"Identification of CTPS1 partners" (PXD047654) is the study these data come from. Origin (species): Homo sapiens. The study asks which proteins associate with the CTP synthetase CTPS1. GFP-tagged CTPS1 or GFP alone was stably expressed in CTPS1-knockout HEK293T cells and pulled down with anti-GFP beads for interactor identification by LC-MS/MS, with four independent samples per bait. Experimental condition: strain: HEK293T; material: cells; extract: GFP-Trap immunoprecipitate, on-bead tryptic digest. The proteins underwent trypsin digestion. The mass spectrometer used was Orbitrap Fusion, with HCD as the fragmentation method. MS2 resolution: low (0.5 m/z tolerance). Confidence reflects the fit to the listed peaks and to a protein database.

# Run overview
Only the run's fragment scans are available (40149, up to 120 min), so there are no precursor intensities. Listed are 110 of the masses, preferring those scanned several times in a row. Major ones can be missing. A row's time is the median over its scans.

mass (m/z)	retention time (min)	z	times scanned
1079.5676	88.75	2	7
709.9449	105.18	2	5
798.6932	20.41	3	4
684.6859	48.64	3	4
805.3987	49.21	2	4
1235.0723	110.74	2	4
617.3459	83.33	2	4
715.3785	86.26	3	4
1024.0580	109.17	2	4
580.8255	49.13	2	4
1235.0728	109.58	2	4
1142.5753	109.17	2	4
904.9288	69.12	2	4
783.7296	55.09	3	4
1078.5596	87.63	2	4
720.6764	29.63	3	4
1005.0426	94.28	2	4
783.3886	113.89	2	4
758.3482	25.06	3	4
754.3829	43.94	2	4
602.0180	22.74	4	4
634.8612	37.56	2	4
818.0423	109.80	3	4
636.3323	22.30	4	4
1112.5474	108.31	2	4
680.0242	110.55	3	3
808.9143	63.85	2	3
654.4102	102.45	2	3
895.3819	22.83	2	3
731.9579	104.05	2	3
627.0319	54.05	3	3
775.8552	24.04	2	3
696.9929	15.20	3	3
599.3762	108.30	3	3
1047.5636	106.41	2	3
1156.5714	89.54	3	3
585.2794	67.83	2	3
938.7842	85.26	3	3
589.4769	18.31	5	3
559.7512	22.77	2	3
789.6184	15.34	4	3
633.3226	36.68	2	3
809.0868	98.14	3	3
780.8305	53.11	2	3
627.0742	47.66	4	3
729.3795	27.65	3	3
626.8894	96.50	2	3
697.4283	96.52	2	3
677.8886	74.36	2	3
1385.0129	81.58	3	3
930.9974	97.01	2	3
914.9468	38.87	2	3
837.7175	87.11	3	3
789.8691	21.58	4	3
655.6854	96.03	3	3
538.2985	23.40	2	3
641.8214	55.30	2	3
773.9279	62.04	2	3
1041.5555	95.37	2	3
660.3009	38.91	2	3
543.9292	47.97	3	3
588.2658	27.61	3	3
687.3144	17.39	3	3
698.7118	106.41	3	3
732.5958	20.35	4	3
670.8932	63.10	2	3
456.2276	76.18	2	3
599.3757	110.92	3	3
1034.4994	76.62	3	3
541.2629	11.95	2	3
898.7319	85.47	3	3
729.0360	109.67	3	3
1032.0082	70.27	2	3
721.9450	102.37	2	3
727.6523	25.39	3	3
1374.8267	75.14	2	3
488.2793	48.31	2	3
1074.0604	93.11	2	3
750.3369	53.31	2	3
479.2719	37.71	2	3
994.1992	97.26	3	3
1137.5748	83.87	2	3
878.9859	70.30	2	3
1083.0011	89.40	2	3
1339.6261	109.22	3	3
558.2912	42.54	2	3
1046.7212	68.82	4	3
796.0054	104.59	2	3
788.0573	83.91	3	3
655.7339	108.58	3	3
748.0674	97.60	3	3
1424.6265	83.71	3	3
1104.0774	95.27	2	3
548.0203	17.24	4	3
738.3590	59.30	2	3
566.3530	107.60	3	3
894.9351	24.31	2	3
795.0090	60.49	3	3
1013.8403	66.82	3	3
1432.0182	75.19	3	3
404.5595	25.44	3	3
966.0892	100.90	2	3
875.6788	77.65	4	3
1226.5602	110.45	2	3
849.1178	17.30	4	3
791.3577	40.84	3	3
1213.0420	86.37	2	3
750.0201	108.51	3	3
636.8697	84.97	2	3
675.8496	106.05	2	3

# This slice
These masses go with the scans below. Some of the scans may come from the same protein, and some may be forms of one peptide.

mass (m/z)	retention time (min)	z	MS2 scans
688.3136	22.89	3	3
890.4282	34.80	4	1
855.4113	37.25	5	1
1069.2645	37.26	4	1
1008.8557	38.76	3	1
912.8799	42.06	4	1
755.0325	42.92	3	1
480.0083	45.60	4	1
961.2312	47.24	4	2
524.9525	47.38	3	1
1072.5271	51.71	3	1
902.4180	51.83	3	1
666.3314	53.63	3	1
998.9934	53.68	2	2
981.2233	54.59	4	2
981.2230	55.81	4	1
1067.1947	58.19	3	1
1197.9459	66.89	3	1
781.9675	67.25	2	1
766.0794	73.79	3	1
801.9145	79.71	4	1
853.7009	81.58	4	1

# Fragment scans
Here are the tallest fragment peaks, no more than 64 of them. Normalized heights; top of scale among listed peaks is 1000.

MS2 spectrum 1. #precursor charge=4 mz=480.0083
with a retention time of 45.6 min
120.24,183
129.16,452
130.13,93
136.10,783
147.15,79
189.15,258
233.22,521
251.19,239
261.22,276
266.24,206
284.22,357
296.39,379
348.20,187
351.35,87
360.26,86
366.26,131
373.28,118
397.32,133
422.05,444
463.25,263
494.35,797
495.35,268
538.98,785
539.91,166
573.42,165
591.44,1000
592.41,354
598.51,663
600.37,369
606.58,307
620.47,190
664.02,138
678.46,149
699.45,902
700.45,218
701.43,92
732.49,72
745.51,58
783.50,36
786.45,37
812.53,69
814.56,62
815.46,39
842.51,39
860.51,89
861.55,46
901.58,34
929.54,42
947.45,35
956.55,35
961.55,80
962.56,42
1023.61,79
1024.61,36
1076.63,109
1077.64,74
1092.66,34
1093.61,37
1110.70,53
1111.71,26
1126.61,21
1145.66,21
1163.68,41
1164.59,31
Peptide matches:
* SEKLKDLFDYSPPLHK - secure
Peaks accounted for: 120.24: immonium F | 129.16: y1-H2O | 136.10: immonium Y | 147.15: y1 | 189.15: a2 | 266.24: y2-H2O | 284.22: y2 | 296.39: y5^2 | 351.35: b6^2 | 397.32: y3 | 494.35: y4 | 495.35: y4+i | 538.98: b9^2 | 573.42: y5-H2O | 591.44: y5 | 592.41: y5+i | 620.47: b10^2 | 664.02: b11^2 | 678.46: y6 | 814.56: b7 | 815.46: b7+i | 956.55: y8 | 961.55: b8 | 962.56: b8+i | 1076.63: b9 | 1077.64: b9+i

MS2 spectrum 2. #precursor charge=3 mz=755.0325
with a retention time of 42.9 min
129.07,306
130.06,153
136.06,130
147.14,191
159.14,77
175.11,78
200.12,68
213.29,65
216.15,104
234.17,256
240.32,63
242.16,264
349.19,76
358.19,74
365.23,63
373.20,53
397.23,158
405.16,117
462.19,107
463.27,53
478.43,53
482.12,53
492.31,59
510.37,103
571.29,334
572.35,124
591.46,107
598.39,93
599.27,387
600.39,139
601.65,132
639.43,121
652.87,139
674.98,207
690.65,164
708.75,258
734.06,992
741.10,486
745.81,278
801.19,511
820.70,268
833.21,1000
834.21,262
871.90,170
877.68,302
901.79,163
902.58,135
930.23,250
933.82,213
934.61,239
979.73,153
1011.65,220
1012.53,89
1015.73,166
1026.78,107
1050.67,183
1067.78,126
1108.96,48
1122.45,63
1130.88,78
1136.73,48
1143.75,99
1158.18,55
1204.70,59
Peptide matches:
* (ac)-AQYGHPSPLGM(ox)AAREELYSK - secure
Peaks accounted for: 129.07: y1-H2O | 136.06: immonium Y | 147.14: y1 | 216.15: y2-H2O | 234.17: y2 | 242.16: b2 | 397.23: y3 | 405.16: b3 | 462.19: b4 | 492.31: y4-H2O | 510.37: y4 | 571.29: a5 | 598.39: y10-H2O^2 | 599.27: b5 or b11^2 | 601.65: y16^3 | 639.43: y5 | 674.98: y18^3 | 741.10: y13^2 | 833.21: y15^2 | 877.68: b16^2 | 901.79: y16^2 | 930.23: y17^2 | 1011.65: y18^2 | 1015.73: b18^2

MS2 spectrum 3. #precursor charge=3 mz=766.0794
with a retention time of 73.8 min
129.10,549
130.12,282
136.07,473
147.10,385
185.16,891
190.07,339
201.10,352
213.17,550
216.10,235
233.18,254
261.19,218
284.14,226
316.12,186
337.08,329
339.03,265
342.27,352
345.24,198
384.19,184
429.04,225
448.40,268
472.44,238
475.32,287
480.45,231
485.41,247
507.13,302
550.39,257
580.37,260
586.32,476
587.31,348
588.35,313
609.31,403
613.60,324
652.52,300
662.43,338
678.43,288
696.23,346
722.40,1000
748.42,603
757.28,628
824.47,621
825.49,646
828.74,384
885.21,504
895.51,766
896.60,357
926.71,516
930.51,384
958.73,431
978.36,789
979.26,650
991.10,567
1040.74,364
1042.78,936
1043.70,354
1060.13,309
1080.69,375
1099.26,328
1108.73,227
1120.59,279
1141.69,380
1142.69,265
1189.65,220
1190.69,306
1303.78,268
Peptide matches:
* VLEWIDDKGVFVAGYESLKK - secure
Peaks accounted for: 129.10: y1-H2O | 136.07: immonium Y | 147.10: y1 | 185.16: a2 | 213.17: b2 | 342.27: b3 | 384.19: y6^2 | 448.40: y8^2 | 475.32: y4 | 824.47: y7 | 828.74: y15^2 | 885.21: y16^2 | 895.51: y8 | 896.60: y8+i | 978.36: y17^2 | 1042.78: y18^2 | 1099.26: y19^2 | 1141.69: y10 | 1142.69: y10+i

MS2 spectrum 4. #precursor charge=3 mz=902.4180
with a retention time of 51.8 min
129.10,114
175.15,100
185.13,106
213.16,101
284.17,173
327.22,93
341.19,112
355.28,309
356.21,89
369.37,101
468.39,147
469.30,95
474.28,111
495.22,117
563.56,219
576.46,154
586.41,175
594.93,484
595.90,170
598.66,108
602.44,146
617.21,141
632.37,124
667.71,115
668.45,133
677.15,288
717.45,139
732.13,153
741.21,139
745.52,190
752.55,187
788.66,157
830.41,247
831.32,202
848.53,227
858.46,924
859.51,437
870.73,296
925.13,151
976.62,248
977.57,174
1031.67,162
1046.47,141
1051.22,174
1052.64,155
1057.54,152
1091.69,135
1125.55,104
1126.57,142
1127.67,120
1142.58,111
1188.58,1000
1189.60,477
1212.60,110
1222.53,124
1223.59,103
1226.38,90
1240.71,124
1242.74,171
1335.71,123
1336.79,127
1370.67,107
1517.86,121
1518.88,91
Peptide matches:
* EDSRGSLIPEGATGFPDQGNTGENTR - probable
Peaks accounted for: 175.15: y1 | 576.46: y5 | 594.93: y11^2 | 632.37: b6 | 668.45: y12^2 | 677.15: b14-H2O^2 or y6 | 717.45: a7 | 745.52: b7 | 848.53: y8 | 858.46: b8 | 859.51: b8+i | 976.62: y9 | 977.57: y9+i | 1091.69: y10 | 1188.58: y11 | 1189.60: y11+i | 1212.60: b12 | 1335.71: y12 | 1336.79: y12+i | 1370.67: b14 | 1517.86: b15 | 1518.88: b15+i

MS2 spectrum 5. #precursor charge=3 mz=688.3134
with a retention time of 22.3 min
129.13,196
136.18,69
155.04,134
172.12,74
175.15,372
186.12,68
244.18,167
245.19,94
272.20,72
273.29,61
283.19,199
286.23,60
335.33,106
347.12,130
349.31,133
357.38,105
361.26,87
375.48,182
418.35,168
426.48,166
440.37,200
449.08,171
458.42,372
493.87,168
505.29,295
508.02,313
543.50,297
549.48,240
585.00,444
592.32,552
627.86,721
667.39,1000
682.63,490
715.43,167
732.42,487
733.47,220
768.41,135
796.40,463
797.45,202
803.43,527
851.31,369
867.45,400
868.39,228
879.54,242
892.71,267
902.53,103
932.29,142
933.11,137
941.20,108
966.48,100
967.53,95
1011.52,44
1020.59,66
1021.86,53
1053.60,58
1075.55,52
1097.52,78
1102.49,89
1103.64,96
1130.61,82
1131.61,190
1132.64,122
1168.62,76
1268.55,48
Peptide matches: unknown

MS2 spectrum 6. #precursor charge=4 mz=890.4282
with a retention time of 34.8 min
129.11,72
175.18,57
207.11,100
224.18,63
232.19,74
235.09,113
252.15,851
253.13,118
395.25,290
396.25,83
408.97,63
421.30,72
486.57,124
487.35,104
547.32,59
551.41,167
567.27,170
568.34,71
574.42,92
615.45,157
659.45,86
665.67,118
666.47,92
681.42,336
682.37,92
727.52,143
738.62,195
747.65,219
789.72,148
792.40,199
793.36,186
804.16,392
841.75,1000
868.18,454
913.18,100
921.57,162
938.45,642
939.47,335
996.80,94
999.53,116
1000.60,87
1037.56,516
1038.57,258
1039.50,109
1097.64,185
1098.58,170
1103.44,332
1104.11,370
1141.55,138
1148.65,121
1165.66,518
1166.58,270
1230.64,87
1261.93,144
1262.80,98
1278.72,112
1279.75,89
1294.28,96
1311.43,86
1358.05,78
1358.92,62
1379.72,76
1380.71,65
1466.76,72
Peptide matches:
* HNPTVTGHQEQTYLQKETSTLQVEQNGDYGR - secure
Peaks accounted for: 175.18: y1 | 224.18: a2 | 232.19: y2 | 235.09: b2-NH3 | 252.15: b2 | 395.25: y3 | 396.25: y3+i | 551.41: b10^2 | 567.27: y5 | 568.34: y5+i | 615.45: b11^2 | 681.42: y6 | 682.37: y6+i | 727.52: b19^3 | 747.65: b13^2 | 792.40: y7-NH3 | 804.16: b14^2 | 841.75: b22^3 | 868.18: b15^2 | 913.18: y16^2 | 938.45: y8 | 939.47: y8+i | 996.80: b17^2 | 1037.56: y9 | 1038.57: y9+i | 1103.44: y29^3 | 1165.66: y10 or y20^2 | 1261.93: b22^2 | 1278.72: y11 | 1279.75: y11+i | 1294.28: y22^2 | 1311.43: b23^2 | 1358.05: y23^2 | 1379.72: y12 | 1380.71: y12+i | 1466.76: y13

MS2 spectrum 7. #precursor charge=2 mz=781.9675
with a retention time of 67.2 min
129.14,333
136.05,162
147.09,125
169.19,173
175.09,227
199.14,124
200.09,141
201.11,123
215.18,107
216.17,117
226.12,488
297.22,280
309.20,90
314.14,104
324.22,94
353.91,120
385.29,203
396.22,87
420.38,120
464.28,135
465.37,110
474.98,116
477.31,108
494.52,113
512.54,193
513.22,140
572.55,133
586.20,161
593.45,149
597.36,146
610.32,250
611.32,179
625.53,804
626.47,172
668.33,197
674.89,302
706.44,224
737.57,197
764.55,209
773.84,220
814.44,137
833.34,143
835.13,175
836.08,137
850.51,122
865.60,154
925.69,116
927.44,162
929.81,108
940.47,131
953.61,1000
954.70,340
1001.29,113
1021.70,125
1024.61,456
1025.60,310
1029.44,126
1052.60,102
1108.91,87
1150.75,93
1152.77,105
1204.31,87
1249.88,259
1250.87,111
Peptide matches:
* VDVPKAPGLGLVLER - secure
Peaks accounted for: 175.09: y1 | 215.18: b2 | 314.14: b3 | 477.31: y9^2 | 610.32: b6 | 625.53: y12^2 | 674.89: y13^2 | 764.55: b8 | 953.61: y9 | 954.70: y9+i | 1024.61: y10 | 1025.60: y10+i | 1152.77: y11 | 1249.88: y12 | 1250.87: y12+i

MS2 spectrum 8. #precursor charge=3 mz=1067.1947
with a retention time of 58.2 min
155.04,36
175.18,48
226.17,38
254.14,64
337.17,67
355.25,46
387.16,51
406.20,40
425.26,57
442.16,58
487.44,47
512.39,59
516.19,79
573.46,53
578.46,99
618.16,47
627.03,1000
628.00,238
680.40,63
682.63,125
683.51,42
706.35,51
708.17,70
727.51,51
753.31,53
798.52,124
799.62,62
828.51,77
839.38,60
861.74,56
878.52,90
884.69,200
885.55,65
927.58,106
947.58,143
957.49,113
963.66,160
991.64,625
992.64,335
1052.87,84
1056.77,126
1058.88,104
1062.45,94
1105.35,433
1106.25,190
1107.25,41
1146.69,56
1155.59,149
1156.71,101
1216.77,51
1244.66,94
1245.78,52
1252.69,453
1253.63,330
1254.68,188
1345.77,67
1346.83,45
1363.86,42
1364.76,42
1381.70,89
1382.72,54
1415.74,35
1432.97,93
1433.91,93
Peptide matches:
* TPPRDLPTIPGVTSPSSDEPPMEASQSHLR - secure
Peaks accounted for: 175.18: y1 | 425.26: y3 | 512.39: y4 | 573.46: b11^2 | 578.46: y10^2 | 627.03: y11^2 | 680.40: b6 | 727.51: y6 | 798.52: y7 | 799.62: y7+i | 878.52: b8 | 884.69: y16^2 | 927.58: y8 | 963.66: a9 | 991.64: b9 | 992.64: b9+i | 1056.77: y20^2 | 1105.35: y21^2 | 1155.59: y10 | 1156.71: y10+i | 1216.77: a12 | 1244.66: b12 | 1245.78: b12+i | 1252.69: y11 | 1253.63: y11+i | 1345.77: b13 | 1346.83: b13+i | 1381.70: y12 | 1382.72: y12+i | 1415.74: b14-NH3 | 1432.97: b14 | 1433.91: b14+i

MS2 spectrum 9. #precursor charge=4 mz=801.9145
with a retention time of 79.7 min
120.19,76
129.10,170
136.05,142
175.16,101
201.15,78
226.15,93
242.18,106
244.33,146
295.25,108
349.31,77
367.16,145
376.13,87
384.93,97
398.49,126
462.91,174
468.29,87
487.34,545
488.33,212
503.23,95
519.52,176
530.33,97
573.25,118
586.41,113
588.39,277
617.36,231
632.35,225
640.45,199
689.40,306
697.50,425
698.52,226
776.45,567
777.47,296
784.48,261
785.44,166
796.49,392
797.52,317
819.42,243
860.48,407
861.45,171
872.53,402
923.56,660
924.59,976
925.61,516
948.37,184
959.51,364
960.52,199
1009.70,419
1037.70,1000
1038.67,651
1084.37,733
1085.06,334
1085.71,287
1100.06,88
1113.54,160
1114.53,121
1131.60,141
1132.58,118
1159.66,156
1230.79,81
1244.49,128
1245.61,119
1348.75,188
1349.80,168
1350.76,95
Peptide matches:
* RVVLGDGVQLPPGDYSTTPGGTLFSTTPGGTR isolated at M+1 - probable
Peaks accounted for: 120.19: immonium F | 136.05: immonium Y | 175.16: y1 | 244.33: y5^2 | 349.31: b7^2 | 462.91: b9^2 | 468.29: b4 | 487.34: y5 | 488.33: y5+i | 519.52: b10^2 | 588.39: y6 | 640.45: b6 | 689.40: y7 | 697.50: b7 | 698.52: b7+i | 776.45: y8 | 777.47: y8+i | 796.49: b8 | 819.42: y17^2 | 923.56: y9 | 924.59: b9 | 925.61: b9+i | 1009.70: a10 | 1037.70: b10 | 1038.67: b10+i | 1084.37: y22^2 | 1131.60: y23-H2O^2 | 1348.75: y14 | 1349.80: y14+i

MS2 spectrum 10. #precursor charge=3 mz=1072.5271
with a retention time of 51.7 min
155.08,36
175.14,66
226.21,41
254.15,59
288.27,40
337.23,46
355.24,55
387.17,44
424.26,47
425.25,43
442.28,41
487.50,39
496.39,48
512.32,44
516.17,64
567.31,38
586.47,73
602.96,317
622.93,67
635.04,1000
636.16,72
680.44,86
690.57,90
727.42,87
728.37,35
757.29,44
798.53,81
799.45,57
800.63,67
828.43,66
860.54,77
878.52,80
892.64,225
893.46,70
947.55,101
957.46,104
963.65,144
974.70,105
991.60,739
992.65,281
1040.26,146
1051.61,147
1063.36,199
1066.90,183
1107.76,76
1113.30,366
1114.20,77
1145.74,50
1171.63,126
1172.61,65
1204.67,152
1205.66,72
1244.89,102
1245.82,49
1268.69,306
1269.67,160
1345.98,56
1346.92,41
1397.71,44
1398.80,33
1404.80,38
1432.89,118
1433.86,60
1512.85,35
Against scan 8, this peptide measures about 16.00 Da heavier. Recurring here: that scan's b6, b8, b9, b14, y1, y4, y6 and y7. Moved by the same mass, divided by the ion's charge: that scan's y10 to 1171.63, y10^2 to 586.47, y11 to 1268.69, y11^2 to 635.04, y12 to 1397.71.
Peptide matches:
* TPPRDLPTIPGVTSPSSDEPPM(ox)EASQSHLR - secure
Peaks accounted for: 175.14: y1 | 288.27: y2 | 496.39: b9^2 | 512.32: y4 | 567.31: b5 | 586.47: y10^2 | 622.93: b12^2 | 635.04: y11^2 | 680.44: b6 | 727.42: y6 | 728.37: y6+i | 798.53: y7 | 860.54: b8-H2O | 878.52: b8 | 892.64: y16^2 | 963.65: a9 | 974.70: b19^2 or b9-NH3 | 991.60: b9 | 992.65: b9+i | 1066.90: p-H2O^3 | 1113.30: y21^2 | 1145.74: b11 | 1171.63: y10 | 1172.61: y10+i | 1244.89: b12 or b24^2 | 1268.69: y11 | 1269.67: y11+i | 1397.71: y12 | 1398.80: y12+i | 1404.80: a14 | 1432.89: b14 | 1433.86: b14+i

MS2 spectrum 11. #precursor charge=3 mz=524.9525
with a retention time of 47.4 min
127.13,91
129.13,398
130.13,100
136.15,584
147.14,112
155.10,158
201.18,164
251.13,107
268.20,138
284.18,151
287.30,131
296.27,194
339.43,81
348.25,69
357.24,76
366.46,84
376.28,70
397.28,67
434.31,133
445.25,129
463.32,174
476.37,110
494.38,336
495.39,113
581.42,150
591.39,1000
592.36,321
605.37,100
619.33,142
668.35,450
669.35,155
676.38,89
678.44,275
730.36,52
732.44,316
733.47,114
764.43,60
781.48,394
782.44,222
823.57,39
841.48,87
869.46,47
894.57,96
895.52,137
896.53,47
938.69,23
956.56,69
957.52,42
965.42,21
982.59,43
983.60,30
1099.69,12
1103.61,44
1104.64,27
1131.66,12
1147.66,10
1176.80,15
Compared with scan 1, the neutral mass is about 344.17 Da lighter. Shared peaks include scan 1's y1, y2, y3, y4, y5, y5^2, y6 and y8. Shifted by that mass: that scan's b9 to 732.44 (b6 here).
Peptide matches:
* LKDLFDYSPPLHK - secure
Peaks accounted for: 129.13: y1-H2O | 136.15: immonium Y | 147.14: y1 | 284.18: y2 | 296.27: y5^2 | 357.24: b3 | 397.28: y3 | 476.37: y4-H2O or b12^3 | 494.38: y4 | 495.39: y4+i | 591.39: y5 | 592.36: y5+i | 678.44: y6 | 730.36: y12^2 | 732.44: b6 | 733.47: b6+i | 823.57: y7-H2O | 841.48: y7 | 895.52: b7 | 896.53: b7+i | 956.56: y8 | 957.52: y8+i | 965.42: b8-NH3 | 982.59: b8 | 983.60: b8+i | 1103.61: y9 | 1104.64: y9+i

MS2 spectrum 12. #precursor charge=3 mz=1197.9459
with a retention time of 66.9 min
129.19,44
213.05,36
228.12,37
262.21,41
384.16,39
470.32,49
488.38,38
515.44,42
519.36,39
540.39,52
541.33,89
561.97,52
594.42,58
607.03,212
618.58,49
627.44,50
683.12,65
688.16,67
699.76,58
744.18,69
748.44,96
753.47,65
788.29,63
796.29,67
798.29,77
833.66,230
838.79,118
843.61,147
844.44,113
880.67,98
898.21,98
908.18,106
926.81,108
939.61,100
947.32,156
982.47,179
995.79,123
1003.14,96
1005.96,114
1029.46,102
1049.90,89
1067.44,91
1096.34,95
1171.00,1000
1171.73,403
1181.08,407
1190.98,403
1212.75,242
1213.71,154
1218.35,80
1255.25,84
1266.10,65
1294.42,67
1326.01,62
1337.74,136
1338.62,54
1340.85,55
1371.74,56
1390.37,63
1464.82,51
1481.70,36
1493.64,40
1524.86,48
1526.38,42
Peptide matches:
* LEEERHNLITEMVALNPDFKPPADYKPPATR - probable
Peaks accounted for: 541.33: y5 | 607.03: y11^2 | 699.76: y19^3 | 744.18: y13^2 | 748.44: b12^2 | 833.66: b14^2 | 908.18: b7 | 947.32: y8 | 995.79: b17^2 | 1190.98: b20^2 | 1212.75: y11 | 1213.71: y11+i | 1371.74: b24-H2O^2 | 1526.38: b26^2

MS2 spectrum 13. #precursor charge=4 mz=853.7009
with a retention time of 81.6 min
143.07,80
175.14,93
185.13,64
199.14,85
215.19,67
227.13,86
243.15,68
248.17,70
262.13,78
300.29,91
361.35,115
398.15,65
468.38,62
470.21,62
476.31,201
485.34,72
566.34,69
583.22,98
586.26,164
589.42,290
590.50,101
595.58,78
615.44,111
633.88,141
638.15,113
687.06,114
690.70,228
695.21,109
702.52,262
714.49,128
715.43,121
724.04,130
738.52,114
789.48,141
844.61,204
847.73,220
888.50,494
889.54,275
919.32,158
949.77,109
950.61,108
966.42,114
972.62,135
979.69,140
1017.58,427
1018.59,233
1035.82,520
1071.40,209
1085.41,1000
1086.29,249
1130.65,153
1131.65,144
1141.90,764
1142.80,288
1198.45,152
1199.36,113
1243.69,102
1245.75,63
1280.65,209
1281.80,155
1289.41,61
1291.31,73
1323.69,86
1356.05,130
Peptide matches:
* AVQSVRLPGAWDPAAHQGGNGVLLEGELIDVSR - secure
Peaks accounted for: 143.07: a2 | 175.14: y1 | 243.15: b5^2 | 262.13: y2 | 361.35: y3 | 468.38: b5-NH3 | 476.31: y4 | 485.34: b5 | 589.42: y5 | 590.50: y5+i | 633.88: b19^3 | 702.52: y6 | 724.04: b22^3 | 888.50: y8 | 889.54: y8+i | 979.69: b10 | 1017.58: y9 | 1018.59: y9+i | 1035.82: b21^2 | 1085.41: b22^2 | 1130.65: y10 | 1141.90: b23^2 | 1198.45: b24^2 | 1243.69: y11 | 1280.65: b12 | 1281.80: b12+i | 1291.31: b26^2 | 1356.05: b27^2

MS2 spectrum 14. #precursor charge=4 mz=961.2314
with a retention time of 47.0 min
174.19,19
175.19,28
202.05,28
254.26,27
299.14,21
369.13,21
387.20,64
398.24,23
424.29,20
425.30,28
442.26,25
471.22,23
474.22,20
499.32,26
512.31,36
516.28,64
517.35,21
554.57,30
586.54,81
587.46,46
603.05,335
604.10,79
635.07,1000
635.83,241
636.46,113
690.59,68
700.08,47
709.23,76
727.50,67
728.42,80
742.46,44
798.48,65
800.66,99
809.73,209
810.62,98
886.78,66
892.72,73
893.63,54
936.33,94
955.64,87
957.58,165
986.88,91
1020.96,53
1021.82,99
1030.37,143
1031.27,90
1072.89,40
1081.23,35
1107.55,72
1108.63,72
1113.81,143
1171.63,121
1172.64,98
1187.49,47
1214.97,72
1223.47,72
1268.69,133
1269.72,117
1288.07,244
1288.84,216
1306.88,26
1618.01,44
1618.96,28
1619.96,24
Compared with scan 10, the neutral mass is about 626.34 Da heavier. The peaks in common include that scan's y4, y6, y7, y10, y10^2, y11, y11^2 and y16^2. Moved by the same mass, divided by the ion's charge: scan 10's b6 to 1306.88 (b12 here), b9 to 1618.01 (b15 here), b9^2 to 809.73 (b15^2 here), b12^2 to 936.33 (b18^2 here).
Peptide matches:
* NSPVTKTPPRDLPTIPGVTSPSSDEPPM(ox)EASQSHLR - secure
Peaks accounted for: 174.19: a2 | 175.19: y1 | 202.05: b2 | 299.14: b3 | 398.24: b4 | 425.30: y3 | 499.32: b5 | 512.31: y4 | 586.54: y10^2 | 635.07: y11^2 | 727.50: y6 | 728.42: b7 | 798.48: y7 | 800.66: y14^2 or b15-H2O^2 | 809.73: b15^2 | 886.78: b17^2 | 892.72: y16^2 | 936.33: b18^2 | 986.88: b19^2 or y18^2 | 1030.37: b20^2 | 1171.63: y10 | 1172.64: y10+i | 1268.69: y11 | 1269.72: y11+i | 1288.07: b25^2 | 1306.88: b12 | 1618.01: b15 | 1618.96: b15+i

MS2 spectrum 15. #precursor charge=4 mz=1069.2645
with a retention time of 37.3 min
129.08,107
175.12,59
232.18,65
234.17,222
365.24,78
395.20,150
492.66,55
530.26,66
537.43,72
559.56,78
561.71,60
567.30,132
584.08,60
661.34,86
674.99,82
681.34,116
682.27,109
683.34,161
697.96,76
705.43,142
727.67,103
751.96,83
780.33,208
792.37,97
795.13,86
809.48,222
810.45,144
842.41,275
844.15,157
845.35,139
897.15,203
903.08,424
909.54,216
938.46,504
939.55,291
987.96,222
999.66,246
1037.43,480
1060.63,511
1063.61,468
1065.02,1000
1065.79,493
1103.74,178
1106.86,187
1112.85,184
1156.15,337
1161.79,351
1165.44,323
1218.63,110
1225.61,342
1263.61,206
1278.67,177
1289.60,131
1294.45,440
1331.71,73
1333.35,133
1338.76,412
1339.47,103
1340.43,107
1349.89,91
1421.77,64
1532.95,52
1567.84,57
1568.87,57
Peptide matches:
* NFPAERHNPTVTGHQEQTYLQKETSTLQVEQNGDYGR isolated at M+1 - uncertain
* NFPAERHN(deam)PTVTGHQEQTYLQKETSTLQVEQNGDYGR - outside chance
* N(deam)FPAERHNPTVTGHQEQTYLQKETSTLQVEQNGDYGR - outside chance
Deamidation and a 13C precursor both add about 1 Da.
Peaks accounted for (first sequence): 175.12: y1 | 232.18: y2 | 234.17: a2 | 395.20: y3 | 567.30: y5 | 681.34: y6 | 780.33: b14^2 | 792.37: y7-NH3 | 809.48: y7 | 810.45: y7+i | 844.15: b15^2 | 903.08: b23^3 | 938.46: y8 | 939.55: y8+i | 1037.43: y9 | 1063.61: b9 | 1112.85: b29^3 | 1165.44: y10 or y20^2 | 1263.61: b11 | 1278.67: y11 | 1289.60: b22^2 | 1294.45: y22^2 | 1421.77: b13 | 1567.84: y14 | 1568.87: y14+i

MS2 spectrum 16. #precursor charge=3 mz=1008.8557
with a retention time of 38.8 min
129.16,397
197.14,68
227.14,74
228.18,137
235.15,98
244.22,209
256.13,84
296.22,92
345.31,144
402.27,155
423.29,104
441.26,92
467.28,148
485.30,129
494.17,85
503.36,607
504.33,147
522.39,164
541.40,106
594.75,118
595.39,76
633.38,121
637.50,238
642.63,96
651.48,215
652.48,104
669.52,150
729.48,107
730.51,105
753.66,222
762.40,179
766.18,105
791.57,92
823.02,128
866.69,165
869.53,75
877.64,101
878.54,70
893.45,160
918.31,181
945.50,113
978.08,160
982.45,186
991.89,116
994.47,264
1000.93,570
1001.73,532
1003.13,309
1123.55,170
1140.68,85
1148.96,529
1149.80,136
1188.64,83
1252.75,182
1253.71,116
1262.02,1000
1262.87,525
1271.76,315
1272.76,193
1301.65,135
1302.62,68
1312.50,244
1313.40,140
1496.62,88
Peptide matches:
* SSVKTPEPVVPTAPEPHPTTSTDQPVTPK - probable
Peaks accounted for: 129.16: y1-H2O | 227.14: y2-NH3 | 244.22: y2 | 256.13: b3-H2O | 345.31: y3 | 402.27: b4 | 485.30: b5-H2O | 503.36: b5 | 504.33: b5+i | 541.40: y5 | 651.48: y6-H2O or b19^3 | 669.52: y6 | 729.48: b7 | 753.66: y14^2 | 866.69: y16^2 | 877.64: b17^2 | 1000.93: y19^2 | 1003.13: p-H2O^3 | 1148.96: y22^2 | 1252.75: y24-H2O^2 | 1262.02: y24^2 | 1271.76: y12 | 1272.76: y12+i | 1312.50: y25^2

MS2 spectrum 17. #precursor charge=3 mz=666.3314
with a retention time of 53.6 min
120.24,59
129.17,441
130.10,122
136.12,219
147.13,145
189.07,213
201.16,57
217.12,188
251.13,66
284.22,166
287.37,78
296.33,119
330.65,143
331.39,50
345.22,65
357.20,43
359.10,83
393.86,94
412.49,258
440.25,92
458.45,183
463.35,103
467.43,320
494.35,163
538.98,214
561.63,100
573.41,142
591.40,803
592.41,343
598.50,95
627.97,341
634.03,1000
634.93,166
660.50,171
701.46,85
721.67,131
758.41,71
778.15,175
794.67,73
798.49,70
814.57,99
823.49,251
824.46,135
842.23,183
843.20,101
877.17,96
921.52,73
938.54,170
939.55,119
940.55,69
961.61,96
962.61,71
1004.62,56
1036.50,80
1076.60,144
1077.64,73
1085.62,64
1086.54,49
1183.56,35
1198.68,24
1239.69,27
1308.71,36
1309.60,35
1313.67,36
Compared with scan 1, this peptide measures about 79.97 Da heavier. The peaks in common include that scan's b8, b9, b9^2, y1, y2, y4, y5 and y5^2. Moved by the same mass: that scan's y6 to 758.41, y8 to 1036.50.
Peptide matches:
* SEKLKDLFDYS(ph)PPLHK - secure
Peaks accounted for: 120.24: immonium F | 129.17: y1-H2O | 136.12: immonium Y | 147.13: y1 | 189.07: a2 | 217.12: b2 | 284.22: y2 | 296.33: y5^2 | 345.22: b3 | 412.49: y7-H3PO4^2 | 440.25: b4-H2O | 494.35: y4 | 538.98: b9^2 | 573.41: y5-H2O | 591.40: y5 | 634.03: p-H3PO4^3 | 701.46: b6 | 721.67: y12-H3PO4^2 | 758.41: y6 | 778.15: y13-H3PO4^2 | 814.57: b7 | 823.49: y7-H3PO4 | 824.46: y7-H3PO4+i | 842.23: y14-H3PO4^2 | 877.17: b15-H3PO4^2 | 921.52: y7 | 938.54: y8-H3PO4 | 939.55: y8-H3PO4+i | 961.61: b8 | 962.61: b8+i | 1036.50: y8 | 1076.60: b9 | 1077.64: b9+i | 1085.62: y9-H3PO4 | 1086.54: y9-H3PO4+i | 1183.56: y9 | 1198.68: y10-H3PO4 | 1239.69: b10 | 1308.71: b11-H3PO4 | 1309.60: b11-H3PO4+i | 1313.67: y11-H3PO4

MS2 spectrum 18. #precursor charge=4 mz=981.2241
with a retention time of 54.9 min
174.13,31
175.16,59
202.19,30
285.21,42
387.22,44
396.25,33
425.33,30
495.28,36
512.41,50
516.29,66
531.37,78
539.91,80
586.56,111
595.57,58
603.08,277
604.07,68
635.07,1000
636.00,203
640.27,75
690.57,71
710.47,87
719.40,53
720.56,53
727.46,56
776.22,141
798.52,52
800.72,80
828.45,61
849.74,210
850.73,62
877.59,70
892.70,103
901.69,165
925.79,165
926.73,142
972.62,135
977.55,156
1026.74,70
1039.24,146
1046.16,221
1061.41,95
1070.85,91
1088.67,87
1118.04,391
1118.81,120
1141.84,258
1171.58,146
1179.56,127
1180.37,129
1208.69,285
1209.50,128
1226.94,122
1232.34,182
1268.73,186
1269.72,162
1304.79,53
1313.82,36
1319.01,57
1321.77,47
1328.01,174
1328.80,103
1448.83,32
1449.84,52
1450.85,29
Peptide matches:
* NSPVTKTPPRDLPTIPGVTS(ph)PSSDEPPM(ox)EASQSHLR - outside chance
* NS(ph)PVTKTPPRDLPTIPGVTSPSSDEPPM(ox)EASQSHLR - outside chance
* NSPVTKT(ph)PPRDLPTIPGVTSPSSDEPPM(ox)EASQSHLR - outside chance
* NSPVTKTPPRDLPT(ph)IPGVTSPSSDEPPM(ox)EASQSHLR - outside chance
The fragments leave the site open.
Peaks accounted for (first sequence): 174.13: a2 | 175.16: y1 | 202.19: b2 | 425.33: y3 | 495.28: y4-NH3 | 512.41: y4 | 539.91: b10^2 | 586.56: y10^2 | 635.07: y11^2 | 640.27: y5 | 710.47: b7-H2O or y6-NH3 | 727.46: y6 | 798.52: y7 | 892.70: y16^2 | 977.55: y18-H3PO4^2 or b19-H2O^2 | 1171.58: y10 | 1268.73: y11 | 1269.72: y11+i | 1328.01: b25^2

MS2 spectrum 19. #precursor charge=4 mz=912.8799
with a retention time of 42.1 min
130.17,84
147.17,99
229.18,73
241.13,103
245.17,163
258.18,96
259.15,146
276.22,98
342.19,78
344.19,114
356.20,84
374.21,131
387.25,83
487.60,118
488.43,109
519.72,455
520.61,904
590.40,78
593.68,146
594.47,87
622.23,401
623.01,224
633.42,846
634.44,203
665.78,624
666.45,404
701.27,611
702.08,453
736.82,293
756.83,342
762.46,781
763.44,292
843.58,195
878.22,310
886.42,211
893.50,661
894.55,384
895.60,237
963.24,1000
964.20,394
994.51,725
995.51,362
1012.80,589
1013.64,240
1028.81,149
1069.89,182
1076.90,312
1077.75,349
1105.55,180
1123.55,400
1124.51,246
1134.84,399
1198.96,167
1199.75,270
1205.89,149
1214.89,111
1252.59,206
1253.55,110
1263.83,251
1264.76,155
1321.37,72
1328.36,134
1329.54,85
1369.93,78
Peptide matches: none found

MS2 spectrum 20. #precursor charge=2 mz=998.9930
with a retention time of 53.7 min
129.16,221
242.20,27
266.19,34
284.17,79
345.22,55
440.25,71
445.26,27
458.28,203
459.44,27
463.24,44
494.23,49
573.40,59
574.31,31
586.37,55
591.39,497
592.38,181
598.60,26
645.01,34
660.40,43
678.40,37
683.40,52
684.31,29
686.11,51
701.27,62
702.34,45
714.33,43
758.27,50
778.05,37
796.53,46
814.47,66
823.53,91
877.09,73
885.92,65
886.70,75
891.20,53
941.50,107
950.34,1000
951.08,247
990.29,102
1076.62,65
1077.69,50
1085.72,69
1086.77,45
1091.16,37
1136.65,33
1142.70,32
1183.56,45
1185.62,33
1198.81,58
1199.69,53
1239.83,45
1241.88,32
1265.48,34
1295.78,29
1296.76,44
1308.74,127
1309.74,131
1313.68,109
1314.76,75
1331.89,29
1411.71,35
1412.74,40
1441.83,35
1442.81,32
The same neutral mass as scan 17, at another charge and at about the same time. Recurring here: that scan's b6, b7, b9, y2, y4, y5, y6 and y9.
Peptide matches:
* SEKLKDLFDYS(ph)PPLHK - secure
Peaks accounted for: 129.16: y1-H2O | 266.19: y2-H2O | 284.17: y2 | 345.22: b3 | 440.25: b4-H2O | 458.28: b4 | 459.44: b4+i | 494.23: y4 | 573.40: y5-H2O | 586.37: b5 | 591.39: y5 | 660.40: y6-H3PO4 | 683.40: b6-H2O | 701.27: b6 | 758.27: y6 | 778.05: y13-H3PO4^2 | 796.53: b7-H2O | 814.47: b7 | 823.53: y7-H3PO4 | 877.09: b15-H3PO4^2 | 950.34: p-H3PO4^2 | 990.29: p-H2O^2 | 1076.62: b9 | 1077.69: b9+i | 1183.56: y9 | 1296.76: y10 | 1308.74: b11-H3PO4 | 1309.74: b11-H3PO4+i | 1313.68: y11-H3PO4 | 1314.76: y11-H3PO4+i | 1411.71: y11 | 1441.83: y12-H3PO4 | 1442.81: y12-H3PO4+i

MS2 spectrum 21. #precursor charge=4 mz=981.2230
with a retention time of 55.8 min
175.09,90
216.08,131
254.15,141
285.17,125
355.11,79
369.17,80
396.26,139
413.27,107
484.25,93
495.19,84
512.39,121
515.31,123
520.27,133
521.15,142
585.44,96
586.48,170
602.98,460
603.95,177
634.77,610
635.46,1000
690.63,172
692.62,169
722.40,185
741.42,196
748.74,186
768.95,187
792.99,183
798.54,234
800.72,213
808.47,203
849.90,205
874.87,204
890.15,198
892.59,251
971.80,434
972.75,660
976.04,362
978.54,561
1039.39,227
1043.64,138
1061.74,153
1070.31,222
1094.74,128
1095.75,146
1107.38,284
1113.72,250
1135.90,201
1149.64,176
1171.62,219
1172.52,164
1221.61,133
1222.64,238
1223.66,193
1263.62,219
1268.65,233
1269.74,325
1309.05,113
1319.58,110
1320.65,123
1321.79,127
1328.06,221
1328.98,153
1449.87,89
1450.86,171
Peptide matches: unassigned

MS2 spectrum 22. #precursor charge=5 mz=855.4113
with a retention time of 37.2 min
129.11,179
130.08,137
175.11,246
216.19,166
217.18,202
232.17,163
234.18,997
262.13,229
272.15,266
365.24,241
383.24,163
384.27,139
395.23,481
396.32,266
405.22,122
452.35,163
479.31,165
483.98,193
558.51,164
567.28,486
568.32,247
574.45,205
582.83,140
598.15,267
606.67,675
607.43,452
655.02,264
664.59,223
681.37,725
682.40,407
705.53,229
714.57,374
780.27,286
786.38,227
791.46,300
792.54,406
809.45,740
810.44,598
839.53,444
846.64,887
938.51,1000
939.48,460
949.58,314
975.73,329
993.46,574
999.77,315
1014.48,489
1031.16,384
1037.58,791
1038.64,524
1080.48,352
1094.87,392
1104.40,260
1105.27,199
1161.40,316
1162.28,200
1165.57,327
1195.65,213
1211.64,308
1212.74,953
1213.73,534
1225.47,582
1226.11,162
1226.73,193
Compared with scan 6, this peptide measures about 714.34 Da heavier. The peaks in common include that scan's y1, y2, y3, y5, y6, y8 and y9. Shifted by that mass, divided by the ion's charge: that scan's b13^2 to 1104.40 (b19^2 here), b14^2 to 1161.40 (b20^2 here), b15^2 to 1225.47 (b21^2 here).
Peptide matches:
* NFPAERHNPTVTGHQEQTYLQKETSTLQVEQNGDYGR - probable
Peaks accounted for: 175.11: y1 | 232.17: y2 | 234.18: a2 | 262.13: b2 | 395.23: y3 | 405.22: y7^2 | 483.98: b8^2 | 567.28: y5 | 582.83: b10^2 | 681.37: y6 | 682.40: y6+i | 780.27: b14^2 | 809.45: y7 | 938.51: y8 | 939.48: y8+i | 1037.58: y9 | 1038.64: y9+i | 1104.40: b19^2 | 1161.40: b20^2 | 1165.57: y10 | 1225.47: b21^2

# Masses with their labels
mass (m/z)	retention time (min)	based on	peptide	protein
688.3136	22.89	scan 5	not assigned	-
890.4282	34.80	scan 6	HNPTVTGHQEQTYLQKETSTLQVEQNGDYGR	LARP4
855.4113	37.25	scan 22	NFPAERHNPTVTGHQEQTYLQKETSTLQVEQNGDYGR	LARP4
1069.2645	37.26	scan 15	NFPAERHNPTVTGHQEQTYLQKETSTLQVEQNGDYGR isolated at M+1 (uncertain)	LARP4
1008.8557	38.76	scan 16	SSVKTPEPVVPTAPEPHPTTSTDQPVTPK	MDC1
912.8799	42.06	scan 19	not assigned	-
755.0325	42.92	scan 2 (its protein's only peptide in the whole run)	(ac)-AQYGHPSPLGM(ox)AAREELYSK	UBASH3B (rests on one peptide)
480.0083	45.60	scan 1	SEKLKDLFDYSPPLHK	BCLAF1
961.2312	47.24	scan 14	NSPVTKTPPRDLPTIPGVTSPSSDEPPM(ox)EASQSHLR	EIF4EBP1
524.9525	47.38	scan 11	LKDLFDYSPPLHK	BCLAF1
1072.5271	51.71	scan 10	TPPRDLPTIPGVTSPSSDEPPM(ox)EASQSHLR	EIF4EBP1
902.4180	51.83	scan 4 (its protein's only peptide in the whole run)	EDSRGSLIPEGATGFPDQGNTGENTR	DOCK11 (rests on one peptide)
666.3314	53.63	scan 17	SEKLKDLFDYS(ph)PPLHK	BCLAF1
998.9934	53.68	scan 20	SEKLKDLFDYS(ph)PPLHK	BCLAF1
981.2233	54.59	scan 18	NSPVTKTPPRDLPTIPGVTS(ph)PSSDEPPM(ox)EASQSHLR (site uncertain)	EIF4EBP1
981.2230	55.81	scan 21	not assigned	-
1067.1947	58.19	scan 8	TPPRDLPTIPGVTSPSSDEPPMEASQSHLR	EIF4EBP1
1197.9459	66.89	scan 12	LEEERHNLITEMVALNPDFKPPADYKPPATR	SF1
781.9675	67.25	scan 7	VDVPKAPGLGLVLER	PUS1
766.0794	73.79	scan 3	VLEWIDDKGVFVAGYESLKK	WDR73
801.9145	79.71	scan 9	RVVLGDGVQLPPGDYSTTPGGTLFSTTPGGTR isolated at M+1	EIF4EBP1
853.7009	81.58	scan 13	AVQSVRLPGAWDPAAHQGGNGVLLEGELIDVSR	ARPIN

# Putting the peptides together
- Scans 1, 11, 17 and 20: 2 peptides of Bcl-2-associated transcription factor 1 (BCLAF1, Q9NYF8). These scans cover residues 502-517 of its 920 residues.
- Scans 6, 15 and 22: 2 peptides of La-related protein 4 (LARP4, Q71RC2). These scans cover residues 407-443 of its 724 residues.
- Scans 8, 9, 10, 14 and 18: 3 peptides of Eukaryotic translation initiation factor 4E-binding protein 1 (EIF4EBP1, Q13541). These scans cover residues 20-51 and 64-99 of its 118 residues.